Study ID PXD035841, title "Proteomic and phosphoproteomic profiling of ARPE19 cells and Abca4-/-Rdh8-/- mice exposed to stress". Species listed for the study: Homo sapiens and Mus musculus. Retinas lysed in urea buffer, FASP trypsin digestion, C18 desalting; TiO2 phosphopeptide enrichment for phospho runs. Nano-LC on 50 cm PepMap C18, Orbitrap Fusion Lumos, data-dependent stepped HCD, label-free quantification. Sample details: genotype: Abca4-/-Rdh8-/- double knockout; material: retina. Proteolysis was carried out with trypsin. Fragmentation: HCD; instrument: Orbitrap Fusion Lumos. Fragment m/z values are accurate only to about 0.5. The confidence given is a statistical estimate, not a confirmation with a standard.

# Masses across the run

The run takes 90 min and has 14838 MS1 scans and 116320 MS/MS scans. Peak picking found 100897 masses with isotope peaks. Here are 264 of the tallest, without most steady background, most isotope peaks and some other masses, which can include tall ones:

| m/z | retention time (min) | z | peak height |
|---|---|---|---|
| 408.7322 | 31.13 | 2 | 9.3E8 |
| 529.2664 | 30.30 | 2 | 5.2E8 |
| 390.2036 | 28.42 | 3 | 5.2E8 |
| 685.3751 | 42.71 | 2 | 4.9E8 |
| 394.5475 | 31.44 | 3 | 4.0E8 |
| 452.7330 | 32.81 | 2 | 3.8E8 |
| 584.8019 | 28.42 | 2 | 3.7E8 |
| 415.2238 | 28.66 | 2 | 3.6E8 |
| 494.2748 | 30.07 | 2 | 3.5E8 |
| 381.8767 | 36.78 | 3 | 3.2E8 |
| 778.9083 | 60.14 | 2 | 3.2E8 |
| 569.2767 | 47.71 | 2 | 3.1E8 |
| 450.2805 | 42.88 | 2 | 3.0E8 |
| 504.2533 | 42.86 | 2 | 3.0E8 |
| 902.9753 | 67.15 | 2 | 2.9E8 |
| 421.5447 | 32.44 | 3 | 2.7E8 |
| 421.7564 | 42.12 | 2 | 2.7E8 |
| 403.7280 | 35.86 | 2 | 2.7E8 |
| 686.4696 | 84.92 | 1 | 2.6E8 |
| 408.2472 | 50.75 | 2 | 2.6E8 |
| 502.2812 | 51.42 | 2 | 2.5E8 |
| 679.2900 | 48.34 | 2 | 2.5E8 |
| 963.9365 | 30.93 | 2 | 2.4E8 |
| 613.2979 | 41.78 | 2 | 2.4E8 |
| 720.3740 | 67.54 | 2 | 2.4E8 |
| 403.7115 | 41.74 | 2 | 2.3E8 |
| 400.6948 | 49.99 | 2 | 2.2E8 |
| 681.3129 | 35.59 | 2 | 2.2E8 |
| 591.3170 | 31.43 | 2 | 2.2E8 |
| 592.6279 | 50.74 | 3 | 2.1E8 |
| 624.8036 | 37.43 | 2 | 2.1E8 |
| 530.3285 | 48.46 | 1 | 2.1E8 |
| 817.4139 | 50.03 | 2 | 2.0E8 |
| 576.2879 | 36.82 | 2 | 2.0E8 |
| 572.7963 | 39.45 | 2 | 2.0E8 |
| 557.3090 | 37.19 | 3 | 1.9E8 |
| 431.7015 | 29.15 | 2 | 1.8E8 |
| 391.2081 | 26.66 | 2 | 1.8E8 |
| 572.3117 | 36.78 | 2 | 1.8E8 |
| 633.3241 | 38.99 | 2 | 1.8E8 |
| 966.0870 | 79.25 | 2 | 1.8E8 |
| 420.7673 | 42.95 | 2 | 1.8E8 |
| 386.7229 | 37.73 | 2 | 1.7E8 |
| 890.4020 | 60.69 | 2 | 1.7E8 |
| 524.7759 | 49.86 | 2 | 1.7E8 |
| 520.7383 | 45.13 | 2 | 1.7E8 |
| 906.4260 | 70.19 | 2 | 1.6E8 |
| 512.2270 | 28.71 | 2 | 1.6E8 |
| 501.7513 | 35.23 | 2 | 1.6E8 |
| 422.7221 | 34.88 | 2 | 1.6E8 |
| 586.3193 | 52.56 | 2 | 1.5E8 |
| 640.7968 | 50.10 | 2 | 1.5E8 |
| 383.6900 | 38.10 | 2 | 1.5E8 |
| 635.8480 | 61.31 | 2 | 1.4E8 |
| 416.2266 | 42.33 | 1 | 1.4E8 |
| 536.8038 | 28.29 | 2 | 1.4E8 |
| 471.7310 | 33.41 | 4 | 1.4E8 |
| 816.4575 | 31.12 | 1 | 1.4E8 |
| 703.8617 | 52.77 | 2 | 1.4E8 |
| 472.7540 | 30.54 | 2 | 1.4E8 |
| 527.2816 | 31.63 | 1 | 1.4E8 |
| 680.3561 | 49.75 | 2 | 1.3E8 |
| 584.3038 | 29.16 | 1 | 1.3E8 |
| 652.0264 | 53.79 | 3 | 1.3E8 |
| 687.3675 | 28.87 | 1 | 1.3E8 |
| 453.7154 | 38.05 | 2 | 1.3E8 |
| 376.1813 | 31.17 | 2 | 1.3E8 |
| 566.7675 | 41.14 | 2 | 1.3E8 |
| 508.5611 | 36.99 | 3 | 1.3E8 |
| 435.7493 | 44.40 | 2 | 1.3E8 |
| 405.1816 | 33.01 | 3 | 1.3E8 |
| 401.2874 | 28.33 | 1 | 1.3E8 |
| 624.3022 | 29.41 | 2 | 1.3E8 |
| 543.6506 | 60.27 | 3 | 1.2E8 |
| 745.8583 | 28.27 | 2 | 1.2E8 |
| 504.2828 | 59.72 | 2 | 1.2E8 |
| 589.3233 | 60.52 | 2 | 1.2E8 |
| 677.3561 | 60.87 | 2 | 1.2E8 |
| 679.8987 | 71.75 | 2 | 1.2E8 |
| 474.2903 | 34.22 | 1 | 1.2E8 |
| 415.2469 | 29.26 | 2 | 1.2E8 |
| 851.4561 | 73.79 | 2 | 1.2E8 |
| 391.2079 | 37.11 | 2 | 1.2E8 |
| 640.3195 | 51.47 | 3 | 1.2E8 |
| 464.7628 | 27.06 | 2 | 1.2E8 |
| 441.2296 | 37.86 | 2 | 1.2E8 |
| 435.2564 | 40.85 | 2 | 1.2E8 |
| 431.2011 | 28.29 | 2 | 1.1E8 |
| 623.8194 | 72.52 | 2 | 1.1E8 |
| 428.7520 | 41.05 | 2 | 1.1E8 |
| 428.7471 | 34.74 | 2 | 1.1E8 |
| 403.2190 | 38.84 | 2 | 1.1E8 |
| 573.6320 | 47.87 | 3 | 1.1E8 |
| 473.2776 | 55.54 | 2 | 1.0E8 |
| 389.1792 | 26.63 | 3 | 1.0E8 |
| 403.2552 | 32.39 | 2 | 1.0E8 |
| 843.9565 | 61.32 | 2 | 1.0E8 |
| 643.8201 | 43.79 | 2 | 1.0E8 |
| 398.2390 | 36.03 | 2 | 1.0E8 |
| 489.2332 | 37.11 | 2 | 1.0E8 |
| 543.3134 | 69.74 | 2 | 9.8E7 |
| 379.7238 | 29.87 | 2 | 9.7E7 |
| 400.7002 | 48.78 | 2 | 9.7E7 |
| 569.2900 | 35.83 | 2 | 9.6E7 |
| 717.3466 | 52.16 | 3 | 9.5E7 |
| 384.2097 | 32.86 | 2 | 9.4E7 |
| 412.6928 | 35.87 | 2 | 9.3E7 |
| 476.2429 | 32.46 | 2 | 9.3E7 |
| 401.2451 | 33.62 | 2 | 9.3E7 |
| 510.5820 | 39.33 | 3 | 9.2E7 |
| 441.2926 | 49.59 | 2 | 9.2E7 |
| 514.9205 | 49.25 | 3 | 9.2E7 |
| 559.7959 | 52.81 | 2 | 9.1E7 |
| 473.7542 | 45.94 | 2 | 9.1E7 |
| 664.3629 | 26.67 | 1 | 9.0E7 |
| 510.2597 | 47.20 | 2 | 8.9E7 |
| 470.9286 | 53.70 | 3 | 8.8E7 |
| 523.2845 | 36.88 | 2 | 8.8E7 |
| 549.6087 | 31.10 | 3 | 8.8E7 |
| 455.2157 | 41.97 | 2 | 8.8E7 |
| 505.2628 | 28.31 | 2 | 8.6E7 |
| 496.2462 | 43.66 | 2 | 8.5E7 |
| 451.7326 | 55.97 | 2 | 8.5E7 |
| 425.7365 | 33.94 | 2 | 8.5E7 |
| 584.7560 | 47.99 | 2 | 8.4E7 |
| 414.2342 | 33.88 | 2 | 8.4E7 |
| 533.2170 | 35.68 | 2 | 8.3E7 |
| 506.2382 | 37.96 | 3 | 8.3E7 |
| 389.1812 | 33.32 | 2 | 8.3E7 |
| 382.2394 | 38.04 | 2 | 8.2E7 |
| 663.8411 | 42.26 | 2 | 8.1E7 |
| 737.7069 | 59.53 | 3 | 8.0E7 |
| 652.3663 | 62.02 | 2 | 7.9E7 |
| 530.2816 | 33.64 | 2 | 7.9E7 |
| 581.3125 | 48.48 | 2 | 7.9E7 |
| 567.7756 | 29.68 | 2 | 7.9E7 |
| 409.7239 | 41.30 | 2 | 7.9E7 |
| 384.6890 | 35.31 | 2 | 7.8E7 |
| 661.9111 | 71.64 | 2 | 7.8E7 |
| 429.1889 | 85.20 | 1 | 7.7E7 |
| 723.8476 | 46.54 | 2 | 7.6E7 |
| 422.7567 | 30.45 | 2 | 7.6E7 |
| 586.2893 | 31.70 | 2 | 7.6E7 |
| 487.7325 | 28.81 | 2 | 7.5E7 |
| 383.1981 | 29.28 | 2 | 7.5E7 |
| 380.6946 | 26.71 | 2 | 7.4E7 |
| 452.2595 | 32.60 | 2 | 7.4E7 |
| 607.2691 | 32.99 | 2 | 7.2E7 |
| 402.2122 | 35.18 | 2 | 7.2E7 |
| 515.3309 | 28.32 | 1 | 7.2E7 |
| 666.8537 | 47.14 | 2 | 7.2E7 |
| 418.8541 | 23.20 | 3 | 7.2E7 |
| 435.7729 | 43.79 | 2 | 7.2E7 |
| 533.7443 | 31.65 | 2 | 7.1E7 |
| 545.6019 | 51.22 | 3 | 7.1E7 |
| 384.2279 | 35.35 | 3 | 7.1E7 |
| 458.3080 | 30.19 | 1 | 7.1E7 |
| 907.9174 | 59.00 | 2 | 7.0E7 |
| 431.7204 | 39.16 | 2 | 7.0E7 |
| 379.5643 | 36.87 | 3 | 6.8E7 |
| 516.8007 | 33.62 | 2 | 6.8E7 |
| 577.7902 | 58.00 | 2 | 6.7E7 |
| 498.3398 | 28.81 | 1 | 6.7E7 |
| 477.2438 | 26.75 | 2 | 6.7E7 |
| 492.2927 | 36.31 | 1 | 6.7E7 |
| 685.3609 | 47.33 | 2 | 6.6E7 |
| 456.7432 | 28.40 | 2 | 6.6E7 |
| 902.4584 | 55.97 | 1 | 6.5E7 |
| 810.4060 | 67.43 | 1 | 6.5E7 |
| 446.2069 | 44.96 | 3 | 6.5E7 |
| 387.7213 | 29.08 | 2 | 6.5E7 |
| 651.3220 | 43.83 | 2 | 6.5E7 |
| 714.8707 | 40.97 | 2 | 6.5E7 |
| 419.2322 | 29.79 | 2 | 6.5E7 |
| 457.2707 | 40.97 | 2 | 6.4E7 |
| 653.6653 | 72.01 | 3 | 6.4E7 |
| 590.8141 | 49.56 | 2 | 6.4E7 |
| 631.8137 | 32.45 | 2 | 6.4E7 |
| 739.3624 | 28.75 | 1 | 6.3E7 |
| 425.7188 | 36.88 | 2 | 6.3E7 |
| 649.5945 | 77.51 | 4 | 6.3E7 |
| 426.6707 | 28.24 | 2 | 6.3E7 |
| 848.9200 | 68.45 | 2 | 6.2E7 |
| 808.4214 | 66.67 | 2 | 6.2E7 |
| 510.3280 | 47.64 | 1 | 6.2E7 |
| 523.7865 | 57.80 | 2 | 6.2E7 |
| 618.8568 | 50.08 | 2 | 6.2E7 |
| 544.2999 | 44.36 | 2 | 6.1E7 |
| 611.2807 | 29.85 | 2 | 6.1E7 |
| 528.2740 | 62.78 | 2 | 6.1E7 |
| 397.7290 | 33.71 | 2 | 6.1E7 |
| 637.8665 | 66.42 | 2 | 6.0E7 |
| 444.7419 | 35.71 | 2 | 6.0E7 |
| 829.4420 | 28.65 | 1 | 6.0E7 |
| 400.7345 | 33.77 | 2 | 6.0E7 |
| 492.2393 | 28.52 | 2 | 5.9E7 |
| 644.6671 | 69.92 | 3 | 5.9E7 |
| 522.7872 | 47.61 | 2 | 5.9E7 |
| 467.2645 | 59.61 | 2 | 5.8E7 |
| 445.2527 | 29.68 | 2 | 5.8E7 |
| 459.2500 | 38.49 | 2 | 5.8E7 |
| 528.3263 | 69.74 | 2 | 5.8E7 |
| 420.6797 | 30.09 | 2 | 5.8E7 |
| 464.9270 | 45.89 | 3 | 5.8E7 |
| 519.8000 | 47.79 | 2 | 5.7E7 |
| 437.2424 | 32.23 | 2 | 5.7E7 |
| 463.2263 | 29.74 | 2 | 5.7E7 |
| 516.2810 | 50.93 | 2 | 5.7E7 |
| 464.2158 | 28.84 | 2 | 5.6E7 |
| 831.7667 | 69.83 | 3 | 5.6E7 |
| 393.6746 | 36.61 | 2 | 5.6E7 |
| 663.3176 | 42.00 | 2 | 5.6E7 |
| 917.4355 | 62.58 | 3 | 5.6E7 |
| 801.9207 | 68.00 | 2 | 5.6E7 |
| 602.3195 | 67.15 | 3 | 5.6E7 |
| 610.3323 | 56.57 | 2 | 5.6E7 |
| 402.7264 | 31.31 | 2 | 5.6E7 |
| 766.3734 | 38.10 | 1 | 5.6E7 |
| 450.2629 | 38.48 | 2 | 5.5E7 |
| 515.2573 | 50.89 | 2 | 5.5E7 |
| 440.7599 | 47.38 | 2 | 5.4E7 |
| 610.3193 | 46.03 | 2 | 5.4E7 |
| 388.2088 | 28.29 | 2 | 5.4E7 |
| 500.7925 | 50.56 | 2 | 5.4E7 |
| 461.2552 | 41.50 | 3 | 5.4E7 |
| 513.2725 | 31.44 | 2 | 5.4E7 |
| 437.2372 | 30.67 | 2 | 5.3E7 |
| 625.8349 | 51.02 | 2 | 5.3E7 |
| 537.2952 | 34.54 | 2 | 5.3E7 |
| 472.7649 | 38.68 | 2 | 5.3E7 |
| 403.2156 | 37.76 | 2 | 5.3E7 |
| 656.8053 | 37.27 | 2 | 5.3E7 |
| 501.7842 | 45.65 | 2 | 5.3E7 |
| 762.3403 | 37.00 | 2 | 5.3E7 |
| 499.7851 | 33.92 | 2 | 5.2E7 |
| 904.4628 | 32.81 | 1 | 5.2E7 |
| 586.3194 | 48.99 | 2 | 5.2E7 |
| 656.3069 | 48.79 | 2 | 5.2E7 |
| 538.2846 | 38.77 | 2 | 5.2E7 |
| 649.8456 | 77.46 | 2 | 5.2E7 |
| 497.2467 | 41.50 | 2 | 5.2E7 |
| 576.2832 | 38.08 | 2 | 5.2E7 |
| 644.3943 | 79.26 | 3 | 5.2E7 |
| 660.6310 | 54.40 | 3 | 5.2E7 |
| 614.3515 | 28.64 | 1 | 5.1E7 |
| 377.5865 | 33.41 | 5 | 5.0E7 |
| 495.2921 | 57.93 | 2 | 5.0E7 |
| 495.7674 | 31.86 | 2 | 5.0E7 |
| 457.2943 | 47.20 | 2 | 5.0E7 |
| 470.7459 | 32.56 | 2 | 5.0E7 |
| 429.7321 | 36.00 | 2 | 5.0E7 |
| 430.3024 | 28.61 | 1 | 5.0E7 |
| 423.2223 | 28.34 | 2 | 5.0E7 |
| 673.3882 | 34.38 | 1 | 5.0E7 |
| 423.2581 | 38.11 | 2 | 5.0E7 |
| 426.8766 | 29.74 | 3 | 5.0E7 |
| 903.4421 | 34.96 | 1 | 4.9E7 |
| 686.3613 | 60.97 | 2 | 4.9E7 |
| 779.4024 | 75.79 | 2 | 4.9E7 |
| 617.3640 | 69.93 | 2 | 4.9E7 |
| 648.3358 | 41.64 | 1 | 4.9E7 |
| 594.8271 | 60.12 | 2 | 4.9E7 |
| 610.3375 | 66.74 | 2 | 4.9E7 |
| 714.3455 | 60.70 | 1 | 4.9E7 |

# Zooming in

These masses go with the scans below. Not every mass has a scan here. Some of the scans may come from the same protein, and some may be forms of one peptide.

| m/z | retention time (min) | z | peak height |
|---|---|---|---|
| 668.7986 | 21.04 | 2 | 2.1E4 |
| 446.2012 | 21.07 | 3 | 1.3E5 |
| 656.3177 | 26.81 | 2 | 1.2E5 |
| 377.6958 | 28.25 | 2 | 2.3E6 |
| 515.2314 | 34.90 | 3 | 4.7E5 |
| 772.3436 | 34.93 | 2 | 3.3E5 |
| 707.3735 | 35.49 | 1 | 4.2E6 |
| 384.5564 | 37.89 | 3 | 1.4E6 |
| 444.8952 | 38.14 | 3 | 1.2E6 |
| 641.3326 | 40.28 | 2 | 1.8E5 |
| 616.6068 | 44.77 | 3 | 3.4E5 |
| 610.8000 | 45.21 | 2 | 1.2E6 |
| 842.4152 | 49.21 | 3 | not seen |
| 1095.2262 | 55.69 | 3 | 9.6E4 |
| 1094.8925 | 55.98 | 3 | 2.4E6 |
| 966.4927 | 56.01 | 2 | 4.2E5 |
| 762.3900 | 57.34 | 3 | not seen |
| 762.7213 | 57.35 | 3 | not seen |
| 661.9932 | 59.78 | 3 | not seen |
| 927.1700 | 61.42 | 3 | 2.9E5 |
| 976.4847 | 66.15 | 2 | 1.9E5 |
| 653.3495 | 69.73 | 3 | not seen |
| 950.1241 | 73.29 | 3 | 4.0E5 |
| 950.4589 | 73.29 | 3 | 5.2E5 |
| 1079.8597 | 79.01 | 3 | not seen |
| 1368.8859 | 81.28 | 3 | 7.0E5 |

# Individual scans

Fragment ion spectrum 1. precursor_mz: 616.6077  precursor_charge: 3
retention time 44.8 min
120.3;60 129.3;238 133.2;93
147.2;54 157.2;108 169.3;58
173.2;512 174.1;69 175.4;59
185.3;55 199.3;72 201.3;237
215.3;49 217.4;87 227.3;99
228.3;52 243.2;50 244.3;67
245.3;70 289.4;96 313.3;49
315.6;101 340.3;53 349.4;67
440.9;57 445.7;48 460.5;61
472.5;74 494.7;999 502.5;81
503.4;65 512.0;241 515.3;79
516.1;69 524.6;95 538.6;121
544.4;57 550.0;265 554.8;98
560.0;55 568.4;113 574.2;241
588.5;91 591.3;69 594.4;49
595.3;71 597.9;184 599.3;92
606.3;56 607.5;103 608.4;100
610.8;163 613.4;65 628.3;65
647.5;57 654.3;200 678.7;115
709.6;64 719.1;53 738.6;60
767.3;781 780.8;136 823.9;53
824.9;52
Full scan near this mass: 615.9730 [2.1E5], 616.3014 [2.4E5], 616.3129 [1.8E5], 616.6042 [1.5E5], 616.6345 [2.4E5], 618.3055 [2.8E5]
What each peak is:
y(1): 147.2
y(12)++: 678.7
y(14)++: 780.8
y(15)+++: 574.2
b(6): 594.4
y(9)-H2O++: 494.7
p-H2O+++: 610.8
Assignment: AGC(+57.02)GFTFTSTSQMTSHK
Match confidence: 95%

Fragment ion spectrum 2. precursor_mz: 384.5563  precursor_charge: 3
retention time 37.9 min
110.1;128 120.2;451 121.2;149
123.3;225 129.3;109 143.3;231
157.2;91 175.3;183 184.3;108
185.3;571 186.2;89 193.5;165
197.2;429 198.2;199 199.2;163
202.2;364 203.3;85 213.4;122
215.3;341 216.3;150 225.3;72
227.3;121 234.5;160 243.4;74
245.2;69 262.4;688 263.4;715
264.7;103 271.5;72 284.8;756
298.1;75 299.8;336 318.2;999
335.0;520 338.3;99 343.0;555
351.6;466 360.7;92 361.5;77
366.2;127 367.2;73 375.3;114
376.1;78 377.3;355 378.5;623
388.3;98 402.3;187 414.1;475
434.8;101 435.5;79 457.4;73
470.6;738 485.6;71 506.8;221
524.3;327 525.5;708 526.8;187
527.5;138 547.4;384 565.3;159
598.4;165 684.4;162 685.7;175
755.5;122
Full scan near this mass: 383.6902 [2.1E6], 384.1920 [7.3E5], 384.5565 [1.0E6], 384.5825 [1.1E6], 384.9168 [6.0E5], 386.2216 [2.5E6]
What each peak is:
b(3)++: 143.3
imm. H: 110.1
Assignment: GKVLQEVNHK
Match confidence: 55%

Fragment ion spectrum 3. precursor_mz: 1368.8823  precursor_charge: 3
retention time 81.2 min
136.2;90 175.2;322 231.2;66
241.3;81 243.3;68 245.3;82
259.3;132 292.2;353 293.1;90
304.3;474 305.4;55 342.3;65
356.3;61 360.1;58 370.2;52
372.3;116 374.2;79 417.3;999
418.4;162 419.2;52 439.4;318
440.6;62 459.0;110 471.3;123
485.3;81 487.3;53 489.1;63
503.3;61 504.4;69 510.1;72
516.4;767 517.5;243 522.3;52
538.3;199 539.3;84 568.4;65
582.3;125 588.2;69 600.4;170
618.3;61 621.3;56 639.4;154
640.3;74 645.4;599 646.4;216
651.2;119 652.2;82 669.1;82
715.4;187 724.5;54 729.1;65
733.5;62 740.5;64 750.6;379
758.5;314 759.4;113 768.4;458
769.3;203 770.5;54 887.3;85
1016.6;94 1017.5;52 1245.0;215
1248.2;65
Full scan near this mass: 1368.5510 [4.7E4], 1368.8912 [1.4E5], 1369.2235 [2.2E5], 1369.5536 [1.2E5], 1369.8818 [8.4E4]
What each peak is:
y(1): 175.2
y(2): 304.3
y(3): 417.3
y(4): 516.4
y(5): 645.4
y(6): 758.5
y(8): 1016.6
b(2): 292.2
b(3): 439.4
b(4): 538.3
b(5): 639.4
b(6): 768.4
b(5)-H2O: 621.3
imm. Y: 136.2
y(3) 13C: 418.4
b(3) 13C: 440.6
y(4) 13C: 517.5
b(4) 13C: 539.3
b(5) 13C: 640.3
y(5) 13C: 646.4
y(6) 13C: 759.4
b(6) 13C: 769.3
y(8) 13C: 1017.5
Assignment: YQFVTEPEDEEDEEDEEEEEDDEDLEELEVLER via the M+1 peak
Match confidence: 80%

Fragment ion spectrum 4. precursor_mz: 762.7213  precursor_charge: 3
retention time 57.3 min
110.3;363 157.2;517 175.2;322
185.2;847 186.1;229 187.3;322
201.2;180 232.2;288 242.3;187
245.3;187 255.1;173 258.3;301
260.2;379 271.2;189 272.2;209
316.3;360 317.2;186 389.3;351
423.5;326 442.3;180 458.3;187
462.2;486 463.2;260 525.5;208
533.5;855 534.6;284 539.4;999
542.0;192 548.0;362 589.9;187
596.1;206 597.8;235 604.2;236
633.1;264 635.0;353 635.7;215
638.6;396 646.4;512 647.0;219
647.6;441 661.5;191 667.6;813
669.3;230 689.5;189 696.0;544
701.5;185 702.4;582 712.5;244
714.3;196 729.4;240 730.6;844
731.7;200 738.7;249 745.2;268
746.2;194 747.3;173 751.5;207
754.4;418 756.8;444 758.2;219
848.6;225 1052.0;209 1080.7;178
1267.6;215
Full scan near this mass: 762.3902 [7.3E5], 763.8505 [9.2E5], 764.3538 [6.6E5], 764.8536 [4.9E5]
What each peak is:
y(1): 175.2
y(4): 462.2
y(5): 533.5
y(6): 646.4
y(8): 848.6
y(20)+++: 701.5
b(2): 185.2
b(3): 316.3
b(10)++: 548.0
b(12)++: 633.1
b(5)-H2O: 539.4
b(13)-H2O++: 667.6
a(2) or y(1)-H2O: 157.2
p-H2O+++: 756.8
imm. H: 110.3
y(5) 13C: 534.6
Assignment: LAMLQEHVGN(+0.98)LGSSSDLASTVR
Match confidence: 35%
Could also be: LAMLQEHVGNLGSSSDLASTVR via the M+1 peak [25%]; LAMLQ(+0.98)EHVGNLGSSSDLASTVR [25%]

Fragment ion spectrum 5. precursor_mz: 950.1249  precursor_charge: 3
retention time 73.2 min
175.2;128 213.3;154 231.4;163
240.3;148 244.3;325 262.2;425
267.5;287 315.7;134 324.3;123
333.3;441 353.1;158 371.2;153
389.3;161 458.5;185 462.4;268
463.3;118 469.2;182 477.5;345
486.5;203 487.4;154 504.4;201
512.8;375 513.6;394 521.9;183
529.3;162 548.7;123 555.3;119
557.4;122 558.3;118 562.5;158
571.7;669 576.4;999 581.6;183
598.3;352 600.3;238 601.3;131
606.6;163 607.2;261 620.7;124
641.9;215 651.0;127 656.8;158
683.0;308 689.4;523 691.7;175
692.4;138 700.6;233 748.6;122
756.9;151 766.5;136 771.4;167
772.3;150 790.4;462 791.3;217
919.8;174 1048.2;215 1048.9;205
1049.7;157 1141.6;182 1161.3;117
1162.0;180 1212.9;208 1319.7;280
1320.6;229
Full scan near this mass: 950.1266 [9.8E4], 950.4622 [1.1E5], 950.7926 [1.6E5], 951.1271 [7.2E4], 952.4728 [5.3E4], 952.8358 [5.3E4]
What each peak is:
y(1): 175.2
y(2): 262.2
y(3): 333.3
y(4): 462.4
y(5): 576.4
y(6): 689.4
y(7): 790.4
y(8): 919.8
y(10)++: 581.6
y(12): 1319.7
b(3): 324.3
b(4)++: 244.3
b(5): 600.3
b(7): 771.4
b(9)++: 486.5
b(10)++: 521.9
b(11): 1141.6
b(11)++: 571.7
b(12)++: 607.2
b(4)-H2O: 469.2
y(7) 13C: 791.3
y(12) 13C: 1320.6
Assignment: EHGYLGNLSAVASTEGTIEETLNEASR
Match confidence: 99%

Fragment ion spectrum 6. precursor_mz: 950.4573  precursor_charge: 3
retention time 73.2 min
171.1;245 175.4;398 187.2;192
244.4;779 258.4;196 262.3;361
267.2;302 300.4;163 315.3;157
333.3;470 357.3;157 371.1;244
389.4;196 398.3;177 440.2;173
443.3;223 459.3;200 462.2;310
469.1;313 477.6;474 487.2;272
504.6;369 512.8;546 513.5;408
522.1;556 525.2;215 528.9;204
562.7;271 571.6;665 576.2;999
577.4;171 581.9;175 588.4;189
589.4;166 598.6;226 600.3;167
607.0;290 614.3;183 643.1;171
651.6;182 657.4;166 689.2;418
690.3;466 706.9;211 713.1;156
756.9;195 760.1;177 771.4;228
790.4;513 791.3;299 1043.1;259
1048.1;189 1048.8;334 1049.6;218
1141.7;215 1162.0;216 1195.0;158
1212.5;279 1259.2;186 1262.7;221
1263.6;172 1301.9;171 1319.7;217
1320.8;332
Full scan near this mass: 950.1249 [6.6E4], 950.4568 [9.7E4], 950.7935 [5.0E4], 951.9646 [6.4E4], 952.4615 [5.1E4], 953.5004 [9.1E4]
What each peak is:
y(1): 175.4
y(2): 262.3
y(3): 333.3
y(4): 462.2
y(5): 576.2
y(6): 689.2
y(7): 790.4
y(11): 1262.7
y(12): 1319.7
b(2): 267.2
b(4): 487.2
b(4)++: 244.4
b(5): 600.3
b(6): 657.4
b(7): 771.4
b(10)++: 522.1
b(11): 1141.7
b(11)++: 571.6
b(12): 1212.5
b(12)++: 607.0
b(4)-H2O: 469.1
a(4): 459.3
y(5) 13C: 577.4
y(7) 13C: 791.3
y(11) 13C: 1263.6
Assignment: EHGYLGNLSAVASTEGTIEETLNEASR via the M+1 peak
Match confidence: 85%

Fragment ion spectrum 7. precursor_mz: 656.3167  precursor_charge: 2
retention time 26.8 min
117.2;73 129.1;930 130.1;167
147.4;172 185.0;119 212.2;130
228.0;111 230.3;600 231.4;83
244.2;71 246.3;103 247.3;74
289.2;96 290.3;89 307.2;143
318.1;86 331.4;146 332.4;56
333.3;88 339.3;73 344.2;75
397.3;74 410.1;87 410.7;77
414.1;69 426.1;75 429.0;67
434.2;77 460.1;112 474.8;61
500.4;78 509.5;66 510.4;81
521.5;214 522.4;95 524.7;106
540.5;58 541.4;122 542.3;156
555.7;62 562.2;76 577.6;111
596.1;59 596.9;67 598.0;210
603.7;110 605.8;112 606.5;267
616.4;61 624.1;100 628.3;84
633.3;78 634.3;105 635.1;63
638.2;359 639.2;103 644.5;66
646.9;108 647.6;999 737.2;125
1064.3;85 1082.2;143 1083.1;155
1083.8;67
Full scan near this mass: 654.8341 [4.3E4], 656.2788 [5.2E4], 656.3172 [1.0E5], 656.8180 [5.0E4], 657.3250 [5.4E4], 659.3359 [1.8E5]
What each peak is:
y(1): 147.4
y(2): 246.3
y(3): 333.3
y(4): 434.2
y(5): 521.5
b(2): 230.3
b(3): 331.4
y(1)-H2O: 129.1
y(6)-NH3: 633.3
b(2)-H2O: 212.2
b(6)-H2O: 644.5
p-H2O++: 647.6
y(5) 13C: 522.4
Assignment: TKTEN(+0.98)SESTSVK
Match confidence: 95%

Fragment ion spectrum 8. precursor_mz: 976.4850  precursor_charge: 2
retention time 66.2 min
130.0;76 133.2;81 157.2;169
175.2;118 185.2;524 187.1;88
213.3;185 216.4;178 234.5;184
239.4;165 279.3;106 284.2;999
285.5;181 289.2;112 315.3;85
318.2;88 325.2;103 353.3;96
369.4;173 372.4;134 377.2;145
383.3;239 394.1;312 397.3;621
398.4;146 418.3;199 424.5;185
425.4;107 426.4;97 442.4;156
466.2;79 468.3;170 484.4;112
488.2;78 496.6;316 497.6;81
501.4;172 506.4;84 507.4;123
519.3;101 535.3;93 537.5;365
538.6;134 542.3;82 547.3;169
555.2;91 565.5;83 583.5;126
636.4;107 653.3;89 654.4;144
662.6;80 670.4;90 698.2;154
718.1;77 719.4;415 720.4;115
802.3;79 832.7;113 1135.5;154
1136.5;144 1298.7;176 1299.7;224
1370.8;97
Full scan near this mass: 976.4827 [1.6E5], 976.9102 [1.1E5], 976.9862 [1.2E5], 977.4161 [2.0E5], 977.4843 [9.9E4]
What each peak is:
y(1): 175.2
y(3): 418.3
y(4): 547.3
y(6): 719.4
y(10): 1135.5
y(11): 1298.7
b(2): 185.2
b(3): 284.2
b(4): 397.3
b(5): 496.6
b(6): 583.5
b(7): 654.4
b(6)-H2O: 565.5
b(7)-H2O: 636.4
a(4): 369.4
a(2) or y(1)-H2O: 157.2
b(4) 13C: 398.4
b(5) 13C: 497.6
y(6) 13C: 720.4
Assignment: ALVLVSAYTSDLGDENER
Match confidence: 50%
Could also be: AIVLVSAYTSDLGDENER [50%]
Leucine and isoleucine cannot be told apart here.

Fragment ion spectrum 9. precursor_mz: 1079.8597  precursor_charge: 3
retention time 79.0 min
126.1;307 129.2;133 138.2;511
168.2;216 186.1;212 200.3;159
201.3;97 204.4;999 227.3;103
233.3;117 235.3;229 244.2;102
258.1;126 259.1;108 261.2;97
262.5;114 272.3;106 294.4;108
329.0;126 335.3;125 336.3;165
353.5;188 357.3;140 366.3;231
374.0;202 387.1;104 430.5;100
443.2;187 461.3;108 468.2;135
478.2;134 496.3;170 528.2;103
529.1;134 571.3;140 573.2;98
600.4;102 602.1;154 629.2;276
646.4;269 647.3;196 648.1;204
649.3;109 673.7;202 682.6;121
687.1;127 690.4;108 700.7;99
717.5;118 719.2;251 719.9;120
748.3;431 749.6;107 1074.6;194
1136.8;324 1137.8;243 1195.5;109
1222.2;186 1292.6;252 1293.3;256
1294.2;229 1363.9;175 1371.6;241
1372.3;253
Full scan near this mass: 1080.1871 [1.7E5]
What each peak is:
y(5): 648.1
y(6): 719.2
y(10): 1195.5
y(11): 1292.6
y(20)++: 1074.6
b(5): 629.2
b(10)++: 602.1
Assignment: EEIKEPESFNAAAQEAEAPYISIAC(+57.02)DLIK via the M+1 peak
Match confidence: 65%

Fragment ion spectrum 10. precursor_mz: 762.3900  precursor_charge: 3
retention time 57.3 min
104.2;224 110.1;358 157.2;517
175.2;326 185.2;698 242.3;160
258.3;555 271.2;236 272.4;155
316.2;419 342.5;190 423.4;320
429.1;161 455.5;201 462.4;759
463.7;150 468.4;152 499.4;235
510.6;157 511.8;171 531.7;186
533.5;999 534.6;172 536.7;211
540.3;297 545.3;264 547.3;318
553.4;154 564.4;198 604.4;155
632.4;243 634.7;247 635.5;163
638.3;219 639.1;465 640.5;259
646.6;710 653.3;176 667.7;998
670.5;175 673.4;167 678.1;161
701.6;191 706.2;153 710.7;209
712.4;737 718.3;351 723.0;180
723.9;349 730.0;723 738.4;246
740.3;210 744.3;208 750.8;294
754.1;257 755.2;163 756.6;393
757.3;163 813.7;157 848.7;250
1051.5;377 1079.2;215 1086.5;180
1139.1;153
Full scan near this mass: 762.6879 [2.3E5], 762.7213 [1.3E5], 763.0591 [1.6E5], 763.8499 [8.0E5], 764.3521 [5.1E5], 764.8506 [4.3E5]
What each peak is:
y(1): 175.2
y(4): 462.4
y(5): 533.5
y(6): 646.6
y(8): 848.7
y(9)++: 468.4
y(10)++: 511.8
y(20)++: 1051.5
y(21)++: 1086.5
b(2): 185.2
b(3): 316.2
b(10)++: 547.3
b(12)++: 632.4
y(15)-H2O++: 723.0
b(14)-H2O++: 710.7
b(15)-H2O++: 754.1
a(2) or y(1)-H2O: 157.2
y(11)++ or b(5)-NH3: 540.3
p-H2O+++: 756.6
imm. M: 104.2
imm. H: 110.1
y(5) 13C: 534.6
Assignment: LAMLQEHVGNLGSSSDLASTVR
Match confidence: 99%

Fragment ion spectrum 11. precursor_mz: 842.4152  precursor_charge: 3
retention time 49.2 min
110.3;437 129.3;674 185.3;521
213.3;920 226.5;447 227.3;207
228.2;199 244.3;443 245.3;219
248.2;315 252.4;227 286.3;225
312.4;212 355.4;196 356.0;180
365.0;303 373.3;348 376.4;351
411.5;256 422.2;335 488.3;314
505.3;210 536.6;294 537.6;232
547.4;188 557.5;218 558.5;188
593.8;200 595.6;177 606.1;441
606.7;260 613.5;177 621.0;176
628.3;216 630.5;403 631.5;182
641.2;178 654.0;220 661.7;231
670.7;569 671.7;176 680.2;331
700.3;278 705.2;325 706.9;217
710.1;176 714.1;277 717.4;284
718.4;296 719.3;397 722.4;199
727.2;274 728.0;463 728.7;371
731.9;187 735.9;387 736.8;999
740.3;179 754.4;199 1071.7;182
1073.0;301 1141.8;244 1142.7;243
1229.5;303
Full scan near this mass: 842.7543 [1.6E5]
What each peak is:
y(2): 248.2
y(6): 630.5
y(7): 717.4
y(10): 1071.7
y(19)+++: 680.2
b(2): 244.3
b(3): 373.3
b(4): 488.3
b(12)++: 670.7
b(20)+++: 722.4
y(1)-H2O: 129.3
y(6)-NH3: 613.5
imm. H: 110.3
y(6) 13C: 631.5
Assignment: DKEDLVC(+57.02)SAALHNPQESPATLTK via the M+1 peak
Match confidence: 35%
Could also be: DKEDLVC(+57.02)SAALHN(+0.98)PQESPATLTK [30%]; DKEDLVC(+57.02)SAALHNPQ(+0.98)ESPATLTK [5%]

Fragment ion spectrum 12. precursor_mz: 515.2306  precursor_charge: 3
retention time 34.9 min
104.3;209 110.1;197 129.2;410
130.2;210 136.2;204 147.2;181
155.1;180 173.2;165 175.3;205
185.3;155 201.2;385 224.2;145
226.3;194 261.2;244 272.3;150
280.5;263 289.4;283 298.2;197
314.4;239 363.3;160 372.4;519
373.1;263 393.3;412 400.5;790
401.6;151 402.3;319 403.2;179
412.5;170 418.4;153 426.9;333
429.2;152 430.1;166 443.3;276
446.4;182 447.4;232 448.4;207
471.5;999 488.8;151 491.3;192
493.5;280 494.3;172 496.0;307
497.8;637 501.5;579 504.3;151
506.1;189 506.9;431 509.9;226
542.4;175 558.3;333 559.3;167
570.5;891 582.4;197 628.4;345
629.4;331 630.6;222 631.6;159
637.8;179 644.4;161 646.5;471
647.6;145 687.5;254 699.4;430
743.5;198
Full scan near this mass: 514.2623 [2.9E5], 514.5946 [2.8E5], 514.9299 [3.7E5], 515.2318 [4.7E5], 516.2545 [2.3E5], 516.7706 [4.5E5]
What each peak is:
y(1): 175.3
y(2): 289.4
y(3): 402.3
y(5): 646.5
y(6): 743.5
y(6)++: 372.4
b(11)++: 628.4
y(2)-NH3: 272.3
imm. H: 110.1
imm. Y: 136.2
y(5) 13C: 647.6
Assignment: HEYQAN(+0.98)GPEDLNR
Match confidence: 90%
Could also be: HEYQ(+0.98)ANGPEDLNR [5%]
Too few site-determining ions to place the modification firmly.

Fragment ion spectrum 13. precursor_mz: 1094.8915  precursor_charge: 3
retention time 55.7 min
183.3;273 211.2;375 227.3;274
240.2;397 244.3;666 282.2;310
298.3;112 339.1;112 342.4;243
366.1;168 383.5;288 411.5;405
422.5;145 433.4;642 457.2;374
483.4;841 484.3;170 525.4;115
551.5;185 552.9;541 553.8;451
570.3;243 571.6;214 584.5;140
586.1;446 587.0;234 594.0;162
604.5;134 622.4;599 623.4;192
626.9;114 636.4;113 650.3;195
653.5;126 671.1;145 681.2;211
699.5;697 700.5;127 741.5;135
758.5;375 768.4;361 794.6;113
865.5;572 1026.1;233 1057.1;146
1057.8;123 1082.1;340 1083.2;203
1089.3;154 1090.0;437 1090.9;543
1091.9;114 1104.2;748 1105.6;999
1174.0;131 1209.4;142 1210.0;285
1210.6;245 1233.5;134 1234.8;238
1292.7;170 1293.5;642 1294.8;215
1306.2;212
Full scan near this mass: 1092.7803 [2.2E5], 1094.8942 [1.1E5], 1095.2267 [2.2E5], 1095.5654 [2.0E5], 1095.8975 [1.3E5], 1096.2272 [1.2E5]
What each peak is:
y(2): 244.3
y(5): 483.4
y(6): 584.5
y(8): 768.4
y(9)++: 433.4
y(12)++: 552.9
y(13): 1233.5
y(24)++: 1082.1
y(28)++: 1292.7
b(2): 211.2
b(5): 570.3
b(6): 699.5
b(22)++: 1090.0
b(24)++: 1174.0
b(25)++: 1210.0
y(2)-NH3: 227.3
y(3)-NH3: 298.3
a(2): 183.3
y(9) or y(19)++: 865.5
p-H2O+++: 1089.3
y(5) 13C: 484.3
b(6) 13C: 700.5
Assignment: LPEDDEPPARPPAPAGASPLAEPAAPPSTPAAPK
Match confidence: 90%

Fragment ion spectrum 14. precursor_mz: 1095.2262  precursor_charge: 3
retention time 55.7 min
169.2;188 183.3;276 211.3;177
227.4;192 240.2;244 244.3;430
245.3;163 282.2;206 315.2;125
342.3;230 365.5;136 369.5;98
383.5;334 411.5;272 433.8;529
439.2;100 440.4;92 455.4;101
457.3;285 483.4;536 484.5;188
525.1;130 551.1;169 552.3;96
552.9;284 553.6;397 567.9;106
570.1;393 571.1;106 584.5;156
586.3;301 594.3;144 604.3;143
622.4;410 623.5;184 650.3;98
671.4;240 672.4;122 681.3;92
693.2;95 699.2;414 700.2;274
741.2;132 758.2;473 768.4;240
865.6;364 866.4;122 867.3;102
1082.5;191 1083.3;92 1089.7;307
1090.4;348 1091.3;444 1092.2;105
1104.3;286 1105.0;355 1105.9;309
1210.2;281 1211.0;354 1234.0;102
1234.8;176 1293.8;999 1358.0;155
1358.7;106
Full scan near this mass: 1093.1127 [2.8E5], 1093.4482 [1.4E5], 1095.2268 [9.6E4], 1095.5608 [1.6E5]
What each peak is:
y(2): 244.3
y(3): 315.2
y(5): 483.4
y(6): 584.5
y(9): 865.6
y(12)++: 552.9
y(13): 1234.0
y(16)++: 758.2
y(24)++: 1082.5
b(2): 211.3
b(4): 455.4
b(5): 570.1
b(6): 699.2
b(22)++: 1090.4
a(2): 183.3
y(7) or a(6): 671.4
y(8) or a(7): 768.4
y(5) 13C: 484.5
b(5) 13C: 571.1
y(9) 13C: 866.4
Assignment: LPEDDEPPARPPAPAGASPLAEPAAPPSTPAAPK via the M+1 peak
Match confidence: 35%

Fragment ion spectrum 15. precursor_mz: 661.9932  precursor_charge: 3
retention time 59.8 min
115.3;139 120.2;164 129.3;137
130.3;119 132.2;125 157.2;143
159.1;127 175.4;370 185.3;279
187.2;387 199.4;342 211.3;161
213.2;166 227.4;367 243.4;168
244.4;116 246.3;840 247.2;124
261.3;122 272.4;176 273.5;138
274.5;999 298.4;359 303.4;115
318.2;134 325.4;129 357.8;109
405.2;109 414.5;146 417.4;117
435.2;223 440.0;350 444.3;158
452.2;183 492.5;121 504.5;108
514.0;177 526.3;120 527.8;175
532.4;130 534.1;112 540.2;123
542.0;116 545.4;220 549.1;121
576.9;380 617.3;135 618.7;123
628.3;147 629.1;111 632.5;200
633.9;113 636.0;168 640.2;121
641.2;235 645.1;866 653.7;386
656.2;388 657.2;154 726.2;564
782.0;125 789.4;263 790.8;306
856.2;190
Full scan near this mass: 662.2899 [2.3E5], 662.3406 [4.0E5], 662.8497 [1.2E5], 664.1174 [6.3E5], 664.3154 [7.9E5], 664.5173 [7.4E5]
What each peak is: no ion series assigned
Assignment: no peptide assigned

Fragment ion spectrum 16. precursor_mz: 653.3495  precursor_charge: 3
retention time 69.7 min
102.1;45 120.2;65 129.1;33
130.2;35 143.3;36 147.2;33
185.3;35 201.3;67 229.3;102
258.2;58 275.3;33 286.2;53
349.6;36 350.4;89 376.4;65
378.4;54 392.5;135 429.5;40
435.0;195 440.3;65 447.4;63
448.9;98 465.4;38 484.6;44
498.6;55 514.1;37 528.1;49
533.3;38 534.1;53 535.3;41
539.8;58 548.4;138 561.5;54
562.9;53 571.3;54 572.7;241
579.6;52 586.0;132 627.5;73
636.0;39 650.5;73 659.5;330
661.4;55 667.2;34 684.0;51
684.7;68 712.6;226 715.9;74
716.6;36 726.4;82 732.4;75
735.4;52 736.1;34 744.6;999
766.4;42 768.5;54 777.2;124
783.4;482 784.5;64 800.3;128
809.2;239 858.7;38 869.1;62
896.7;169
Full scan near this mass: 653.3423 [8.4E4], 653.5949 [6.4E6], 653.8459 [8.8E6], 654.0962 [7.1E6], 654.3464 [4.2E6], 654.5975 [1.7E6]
What each peak is: no ion series assigned
Assignment: no reliable match

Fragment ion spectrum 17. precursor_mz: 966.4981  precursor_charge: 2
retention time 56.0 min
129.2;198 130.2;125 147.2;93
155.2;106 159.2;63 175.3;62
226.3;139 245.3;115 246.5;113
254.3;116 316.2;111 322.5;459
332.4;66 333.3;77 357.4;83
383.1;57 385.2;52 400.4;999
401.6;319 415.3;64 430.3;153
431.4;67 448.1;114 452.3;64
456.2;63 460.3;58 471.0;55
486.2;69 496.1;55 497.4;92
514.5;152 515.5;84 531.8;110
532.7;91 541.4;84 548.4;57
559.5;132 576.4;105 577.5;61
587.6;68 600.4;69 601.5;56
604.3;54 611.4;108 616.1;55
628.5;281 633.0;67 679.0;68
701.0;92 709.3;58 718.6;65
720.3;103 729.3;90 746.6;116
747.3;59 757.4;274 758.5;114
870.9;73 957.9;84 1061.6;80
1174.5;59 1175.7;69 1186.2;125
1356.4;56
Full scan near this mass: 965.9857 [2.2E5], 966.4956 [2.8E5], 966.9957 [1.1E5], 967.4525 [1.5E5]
What each peak is:
y(1): 147.2
y(4): 400.4
y(5): 514.5
y(6): 628.5
y(7): 757.4
b(3): 333.3
b(5): 576.4
b(7): 746.6
b(9): 1061.6
y(1)-H2O: 129.2
y(5)-NH3: 497.4
y(6)-NH3: 611.4
b(3)-NH3: 316.2
b(4)-NH3: 430.3
a(5): 548.4
a(7): 718.6
imm. W: 159.2
y(7) 13C: 758.5
Assignment: KGFNEGLWEIENNPGVK via the M+1 peak
Match confidence: 90%
Could also be: SATLQQQISNDLGAATSAR [5%]
More than one sequence is compatible with the scan.

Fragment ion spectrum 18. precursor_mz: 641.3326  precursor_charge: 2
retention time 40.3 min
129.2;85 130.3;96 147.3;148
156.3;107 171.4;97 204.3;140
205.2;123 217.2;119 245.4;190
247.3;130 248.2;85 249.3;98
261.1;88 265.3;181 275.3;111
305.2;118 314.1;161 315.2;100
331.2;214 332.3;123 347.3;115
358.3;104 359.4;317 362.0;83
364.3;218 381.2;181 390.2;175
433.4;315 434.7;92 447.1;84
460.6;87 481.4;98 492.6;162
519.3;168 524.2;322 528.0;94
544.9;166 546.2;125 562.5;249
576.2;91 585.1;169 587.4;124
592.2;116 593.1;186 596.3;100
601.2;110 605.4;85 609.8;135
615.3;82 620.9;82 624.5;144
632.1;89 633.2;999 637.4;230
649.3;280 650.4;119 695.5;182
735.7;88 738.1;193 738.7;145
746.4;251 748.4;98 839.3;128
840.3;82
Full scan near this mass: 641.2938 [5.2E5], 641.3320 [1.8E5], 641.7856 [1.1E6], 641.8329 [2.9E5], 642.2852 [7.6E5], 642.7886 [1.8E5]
What each peak is:
y(1): 147.3
y(2): 275.3
y(6): 649.3
b(2): 261.1
b(4): 433.4
b(7): 748.4
y(1)-H2O: 129.2
y(3)-H2O: 358.3
b(3)-H2O: 314.1
y(6) 13C: 650.4
Assignment: FLATISDSATQK
Match confidence: 90%

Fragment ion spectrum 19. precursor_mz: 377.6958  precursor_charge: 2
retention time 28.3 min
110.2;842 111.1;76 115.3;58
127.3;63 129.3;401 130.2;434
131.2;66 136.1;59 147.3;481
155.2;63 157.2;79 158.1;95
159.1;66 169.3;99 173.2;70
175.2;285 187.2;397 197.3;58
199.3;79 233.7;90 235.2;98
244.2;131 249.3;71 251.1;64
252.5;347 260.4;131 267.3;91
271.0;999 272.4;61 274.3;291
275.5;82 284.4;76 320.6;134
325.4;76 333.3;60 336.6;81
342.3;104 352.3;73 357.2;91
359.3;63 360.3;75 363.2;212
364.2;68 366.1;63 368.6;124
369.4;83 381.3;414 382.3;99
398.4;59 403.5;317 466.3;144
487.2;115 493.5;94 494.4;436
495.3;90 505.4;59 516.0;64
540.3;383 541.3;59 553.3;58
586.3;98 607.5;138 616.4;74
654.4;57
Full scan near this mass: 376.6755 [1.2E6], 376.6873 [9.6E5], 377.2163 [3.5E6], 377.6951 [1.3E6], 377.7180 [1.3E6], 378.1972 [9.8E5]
What each peak is:
y(1): 147.3
y(2): 260.4
b(2): 187.2
b(3): 244.2
b(4): 381.3
y(1)-H2O: 129.3
y(1)-NH3: 130.2
y(6)-H2O: 607.5
b(4)-H2O: 363.2
imm. H: 110.2
b(4)-H2O 13C: 364.2
b(4) 13C: 382.3
Assignment: EGGHNIK
Match confidence: 85%

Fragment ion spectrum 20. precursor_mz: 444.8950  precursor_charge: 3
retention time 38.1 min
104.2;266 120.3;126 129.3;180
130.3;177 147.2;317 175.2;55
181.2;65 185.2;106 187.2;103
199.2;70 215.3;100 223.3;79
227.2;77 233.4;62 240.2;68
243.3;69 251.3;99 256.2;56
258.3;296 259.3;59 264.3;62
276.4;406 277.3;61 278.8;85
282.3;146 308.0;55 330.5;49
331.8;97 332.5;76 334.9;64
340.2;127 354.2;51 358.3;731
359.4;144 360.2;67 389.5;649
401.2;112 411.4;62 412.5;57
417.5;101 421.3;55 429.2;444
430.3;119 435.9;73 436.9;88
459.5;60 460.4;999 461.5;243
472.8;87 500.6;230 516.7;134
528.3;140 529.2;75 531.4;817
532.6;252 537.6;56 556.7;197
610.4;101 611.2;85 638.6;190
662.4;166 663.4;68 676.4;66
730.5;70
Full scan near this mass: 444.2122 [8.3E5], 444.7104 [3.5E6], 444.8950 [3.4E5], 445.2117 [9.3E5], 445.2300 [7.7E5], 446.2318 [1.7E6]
What each peak is:
y(1): 175.2
y(2): 276.4
y(3): 389.5
y(4): 460.4
y(5): 531.4
b(6)++: 358.3
b(9)++: 472.8
y(2)-H2O: 258.3
b(5)-H2O: 610.4
y(4) 13C: 461.5
Assignment: QQLEESSAALTR
Match confidence: 98%

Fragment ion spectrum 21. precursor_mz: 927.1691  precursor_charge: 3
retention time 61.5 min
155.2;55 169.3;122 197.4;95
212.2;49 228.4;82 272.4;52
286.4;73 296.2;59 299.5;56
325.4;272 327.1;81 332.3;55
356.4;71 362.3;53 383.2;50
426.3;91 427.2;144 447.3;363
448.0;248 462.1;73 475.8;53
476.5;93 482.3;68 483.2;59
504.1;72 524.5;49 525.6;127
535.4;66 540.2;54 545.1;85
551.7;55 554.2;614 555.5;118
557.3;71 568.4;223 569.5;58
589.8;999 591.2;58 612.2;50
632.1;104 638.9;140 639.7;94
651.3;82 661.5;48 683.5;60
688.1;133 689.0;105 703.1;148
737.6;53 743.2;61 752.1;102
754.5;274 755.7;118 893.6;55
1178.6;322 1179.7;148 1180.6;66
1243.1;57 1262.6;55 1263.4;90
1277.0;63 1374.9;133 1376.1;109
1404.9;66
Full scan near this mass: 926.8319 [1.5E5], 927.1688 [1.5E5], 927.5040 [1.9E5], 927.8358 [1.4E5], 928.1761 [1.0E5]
What each peak is:
y(2): 272.4
y(5): 568.4
y(8): 893.6
y(8)++: 447.3
y(11): 1178.6
y(13): 1374.9
y(13)++: 688.1
b(4): 427.2
b(8): 683.5
b(9): 754.5
b(10)++: 426.3
b(11)++: 475.8
b(12)++: 525.6
b(13)++: 554.2
b(15): 1277.0
b(15)++: 638.9
b(16): 1404.9
b(16)++: 703.1
b(6)-NH3: 524.5
b(9)-NH3: 737.6
y(5) 13C: 569.5
y(11) 13C: 1179.7
y(13) 13C: 1376.1
Assignment: KAVQGGAAAPVVGAVQPVPGMPPMPQAPR via the M+1 peak
Match confidence: 90%

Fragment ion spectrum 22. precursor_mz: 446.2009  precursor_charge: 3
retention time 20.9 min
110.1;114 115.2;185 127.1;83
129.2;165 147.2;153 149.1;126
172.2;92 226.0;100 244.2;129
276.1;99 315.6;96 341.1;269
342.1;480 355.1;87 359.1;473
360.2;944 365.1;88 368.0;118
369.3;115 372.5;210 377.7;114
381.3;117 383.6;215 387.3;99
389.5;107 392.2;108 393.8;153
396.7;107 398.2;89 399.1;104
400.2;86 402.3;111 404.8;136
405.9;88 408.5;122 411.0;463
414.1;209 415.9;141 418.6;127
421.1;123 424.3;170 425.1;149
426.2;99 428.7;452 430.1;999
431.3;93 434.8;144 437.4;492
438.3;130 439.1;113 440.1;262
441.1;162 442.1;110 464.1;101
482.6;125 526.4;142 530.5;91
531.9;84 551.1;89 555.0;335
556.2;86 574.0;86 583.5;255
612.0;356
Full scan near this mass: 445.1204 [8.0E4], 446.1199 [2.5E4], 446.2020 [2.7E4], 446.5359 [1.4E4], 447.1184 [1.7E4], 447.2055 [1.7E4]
What each peak is:
y(1): 147.2
y(9)++: 526.4
y(10)++: 555.0
y(11)++: 583.5
y(12)++: 612.0
b(3): 172.2
b(12)++: 531.9
b(2) or b(4)++: 115.2
imm. H: 110.1
Assignment: GGGGGSSNSTHYQK
Match confidence: 99%

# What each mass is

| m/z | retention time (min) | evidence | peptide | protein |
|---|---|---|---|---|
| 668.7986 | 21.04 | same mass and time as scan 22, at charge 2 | GGGGGSSNSTHYQK | Kif5c |
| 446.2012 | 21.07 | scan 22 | GGGGGSSNSTHYQK | Kif5c |
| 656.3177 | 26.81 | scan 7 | TKTEN(+0.98)SESTSVK | Thyn1 |
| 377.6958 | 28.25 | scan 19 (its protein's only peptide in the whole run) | EGGHNIK | SPINK2 (rests on one peptide) |
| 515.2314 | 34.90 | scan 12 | HEYQAN(+0.98)GPEDLNR (site uncertain) | Dstn |
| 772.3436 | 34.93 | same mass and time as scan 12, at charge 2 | HEYQAN(+0.98)GPEDLNR (site uncertain) | Dstn |
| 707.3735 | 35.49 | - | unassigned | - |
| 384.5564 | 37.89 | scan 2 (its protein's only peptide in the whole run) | GKVLQEVNHK (uncertain) | Usp17la, if the peptide is right (rests on one peptide) |
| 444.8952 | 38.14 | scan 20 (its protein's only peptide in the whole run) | QQLEESSAALTR | Cep131 (rests on one peptide) |
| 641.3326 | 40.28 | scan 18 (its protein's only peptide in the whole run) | FLATISDSATQK | Cfap251 (rests on one peptide) |
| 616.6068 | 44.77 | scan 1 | AGC(+57.02)GFTFTSTSQMTSHK | Casz1 |
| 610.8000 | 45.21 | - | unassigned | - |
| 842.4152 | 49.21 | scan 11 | DKEDLVC(+57.02)SAALHNPQESPATLTK via the M+1 peak (only a guess) | Rtn4, if the peptide is right |
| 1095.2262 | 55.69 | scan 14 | LPEDDEPPARPPAPAGASPLAEPAAPPSTPAAPK via the M+1 peak (only a guess) | Rtn4, if the peptide is right |
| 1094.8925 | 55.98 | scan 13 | LPEDDEPPARPPAPAGASPLAEPAAPPSTPAAPK | Rtn4 |
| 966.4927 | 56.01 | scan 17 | KGFNEGLWEIENNPGVK via the M+1 peak | Hdgfl3 |
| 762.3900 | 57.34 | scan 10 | LAMLQEHVGNLGSSSDLASTVR | Ckap4 |
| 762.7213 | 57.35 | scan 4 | LAMLQEHVGN(+0.98)LGSSSDLASTVR (modification uncertain) | Ckap4 |
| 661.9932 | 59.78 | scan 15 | unassigned | - |
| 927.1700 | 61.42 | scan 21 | KAVQGGAAAPVVGAVQPVPGMPPMPQAPR via the M+1 peak | Snrpa |
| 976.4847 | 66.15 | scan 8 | ALVLVSAYTSDLGDENER (I or L uncertain) | Rbbp9 |
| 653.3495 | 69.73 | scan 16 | unassigned | - |
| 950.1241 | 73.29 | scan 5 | EHGYLGNLSAVASTEGTIEETLNEASR | Rtn4 |
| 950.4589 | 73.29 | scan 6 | EHGYLGNLSAVASTEGTIEETLNEASR via the M+1 peak | Rtn4 |
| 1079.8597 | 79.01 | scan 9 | EEIKEPESFNAAAQEAEAPYISIAC(+57.02)DLIK via the M+1 peak (uncertain) | Rtn4, if the peptide is right |
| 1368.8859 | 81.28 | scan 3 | YQFVTEPEDEEDEEDEEEEEDDEDLEELEVLER via the M+1 peak (uncertain) | Rtn4, if the peptide is right |

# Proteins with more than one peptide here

- Scans 5, 6 and 13: 2 peptides of Reticulon-4 (Rtn4, Q99P72). These scans cover residues 128-161 and 232-258 of its 1162 residues. Scans 3, 9, 11 and 14 may belong here too.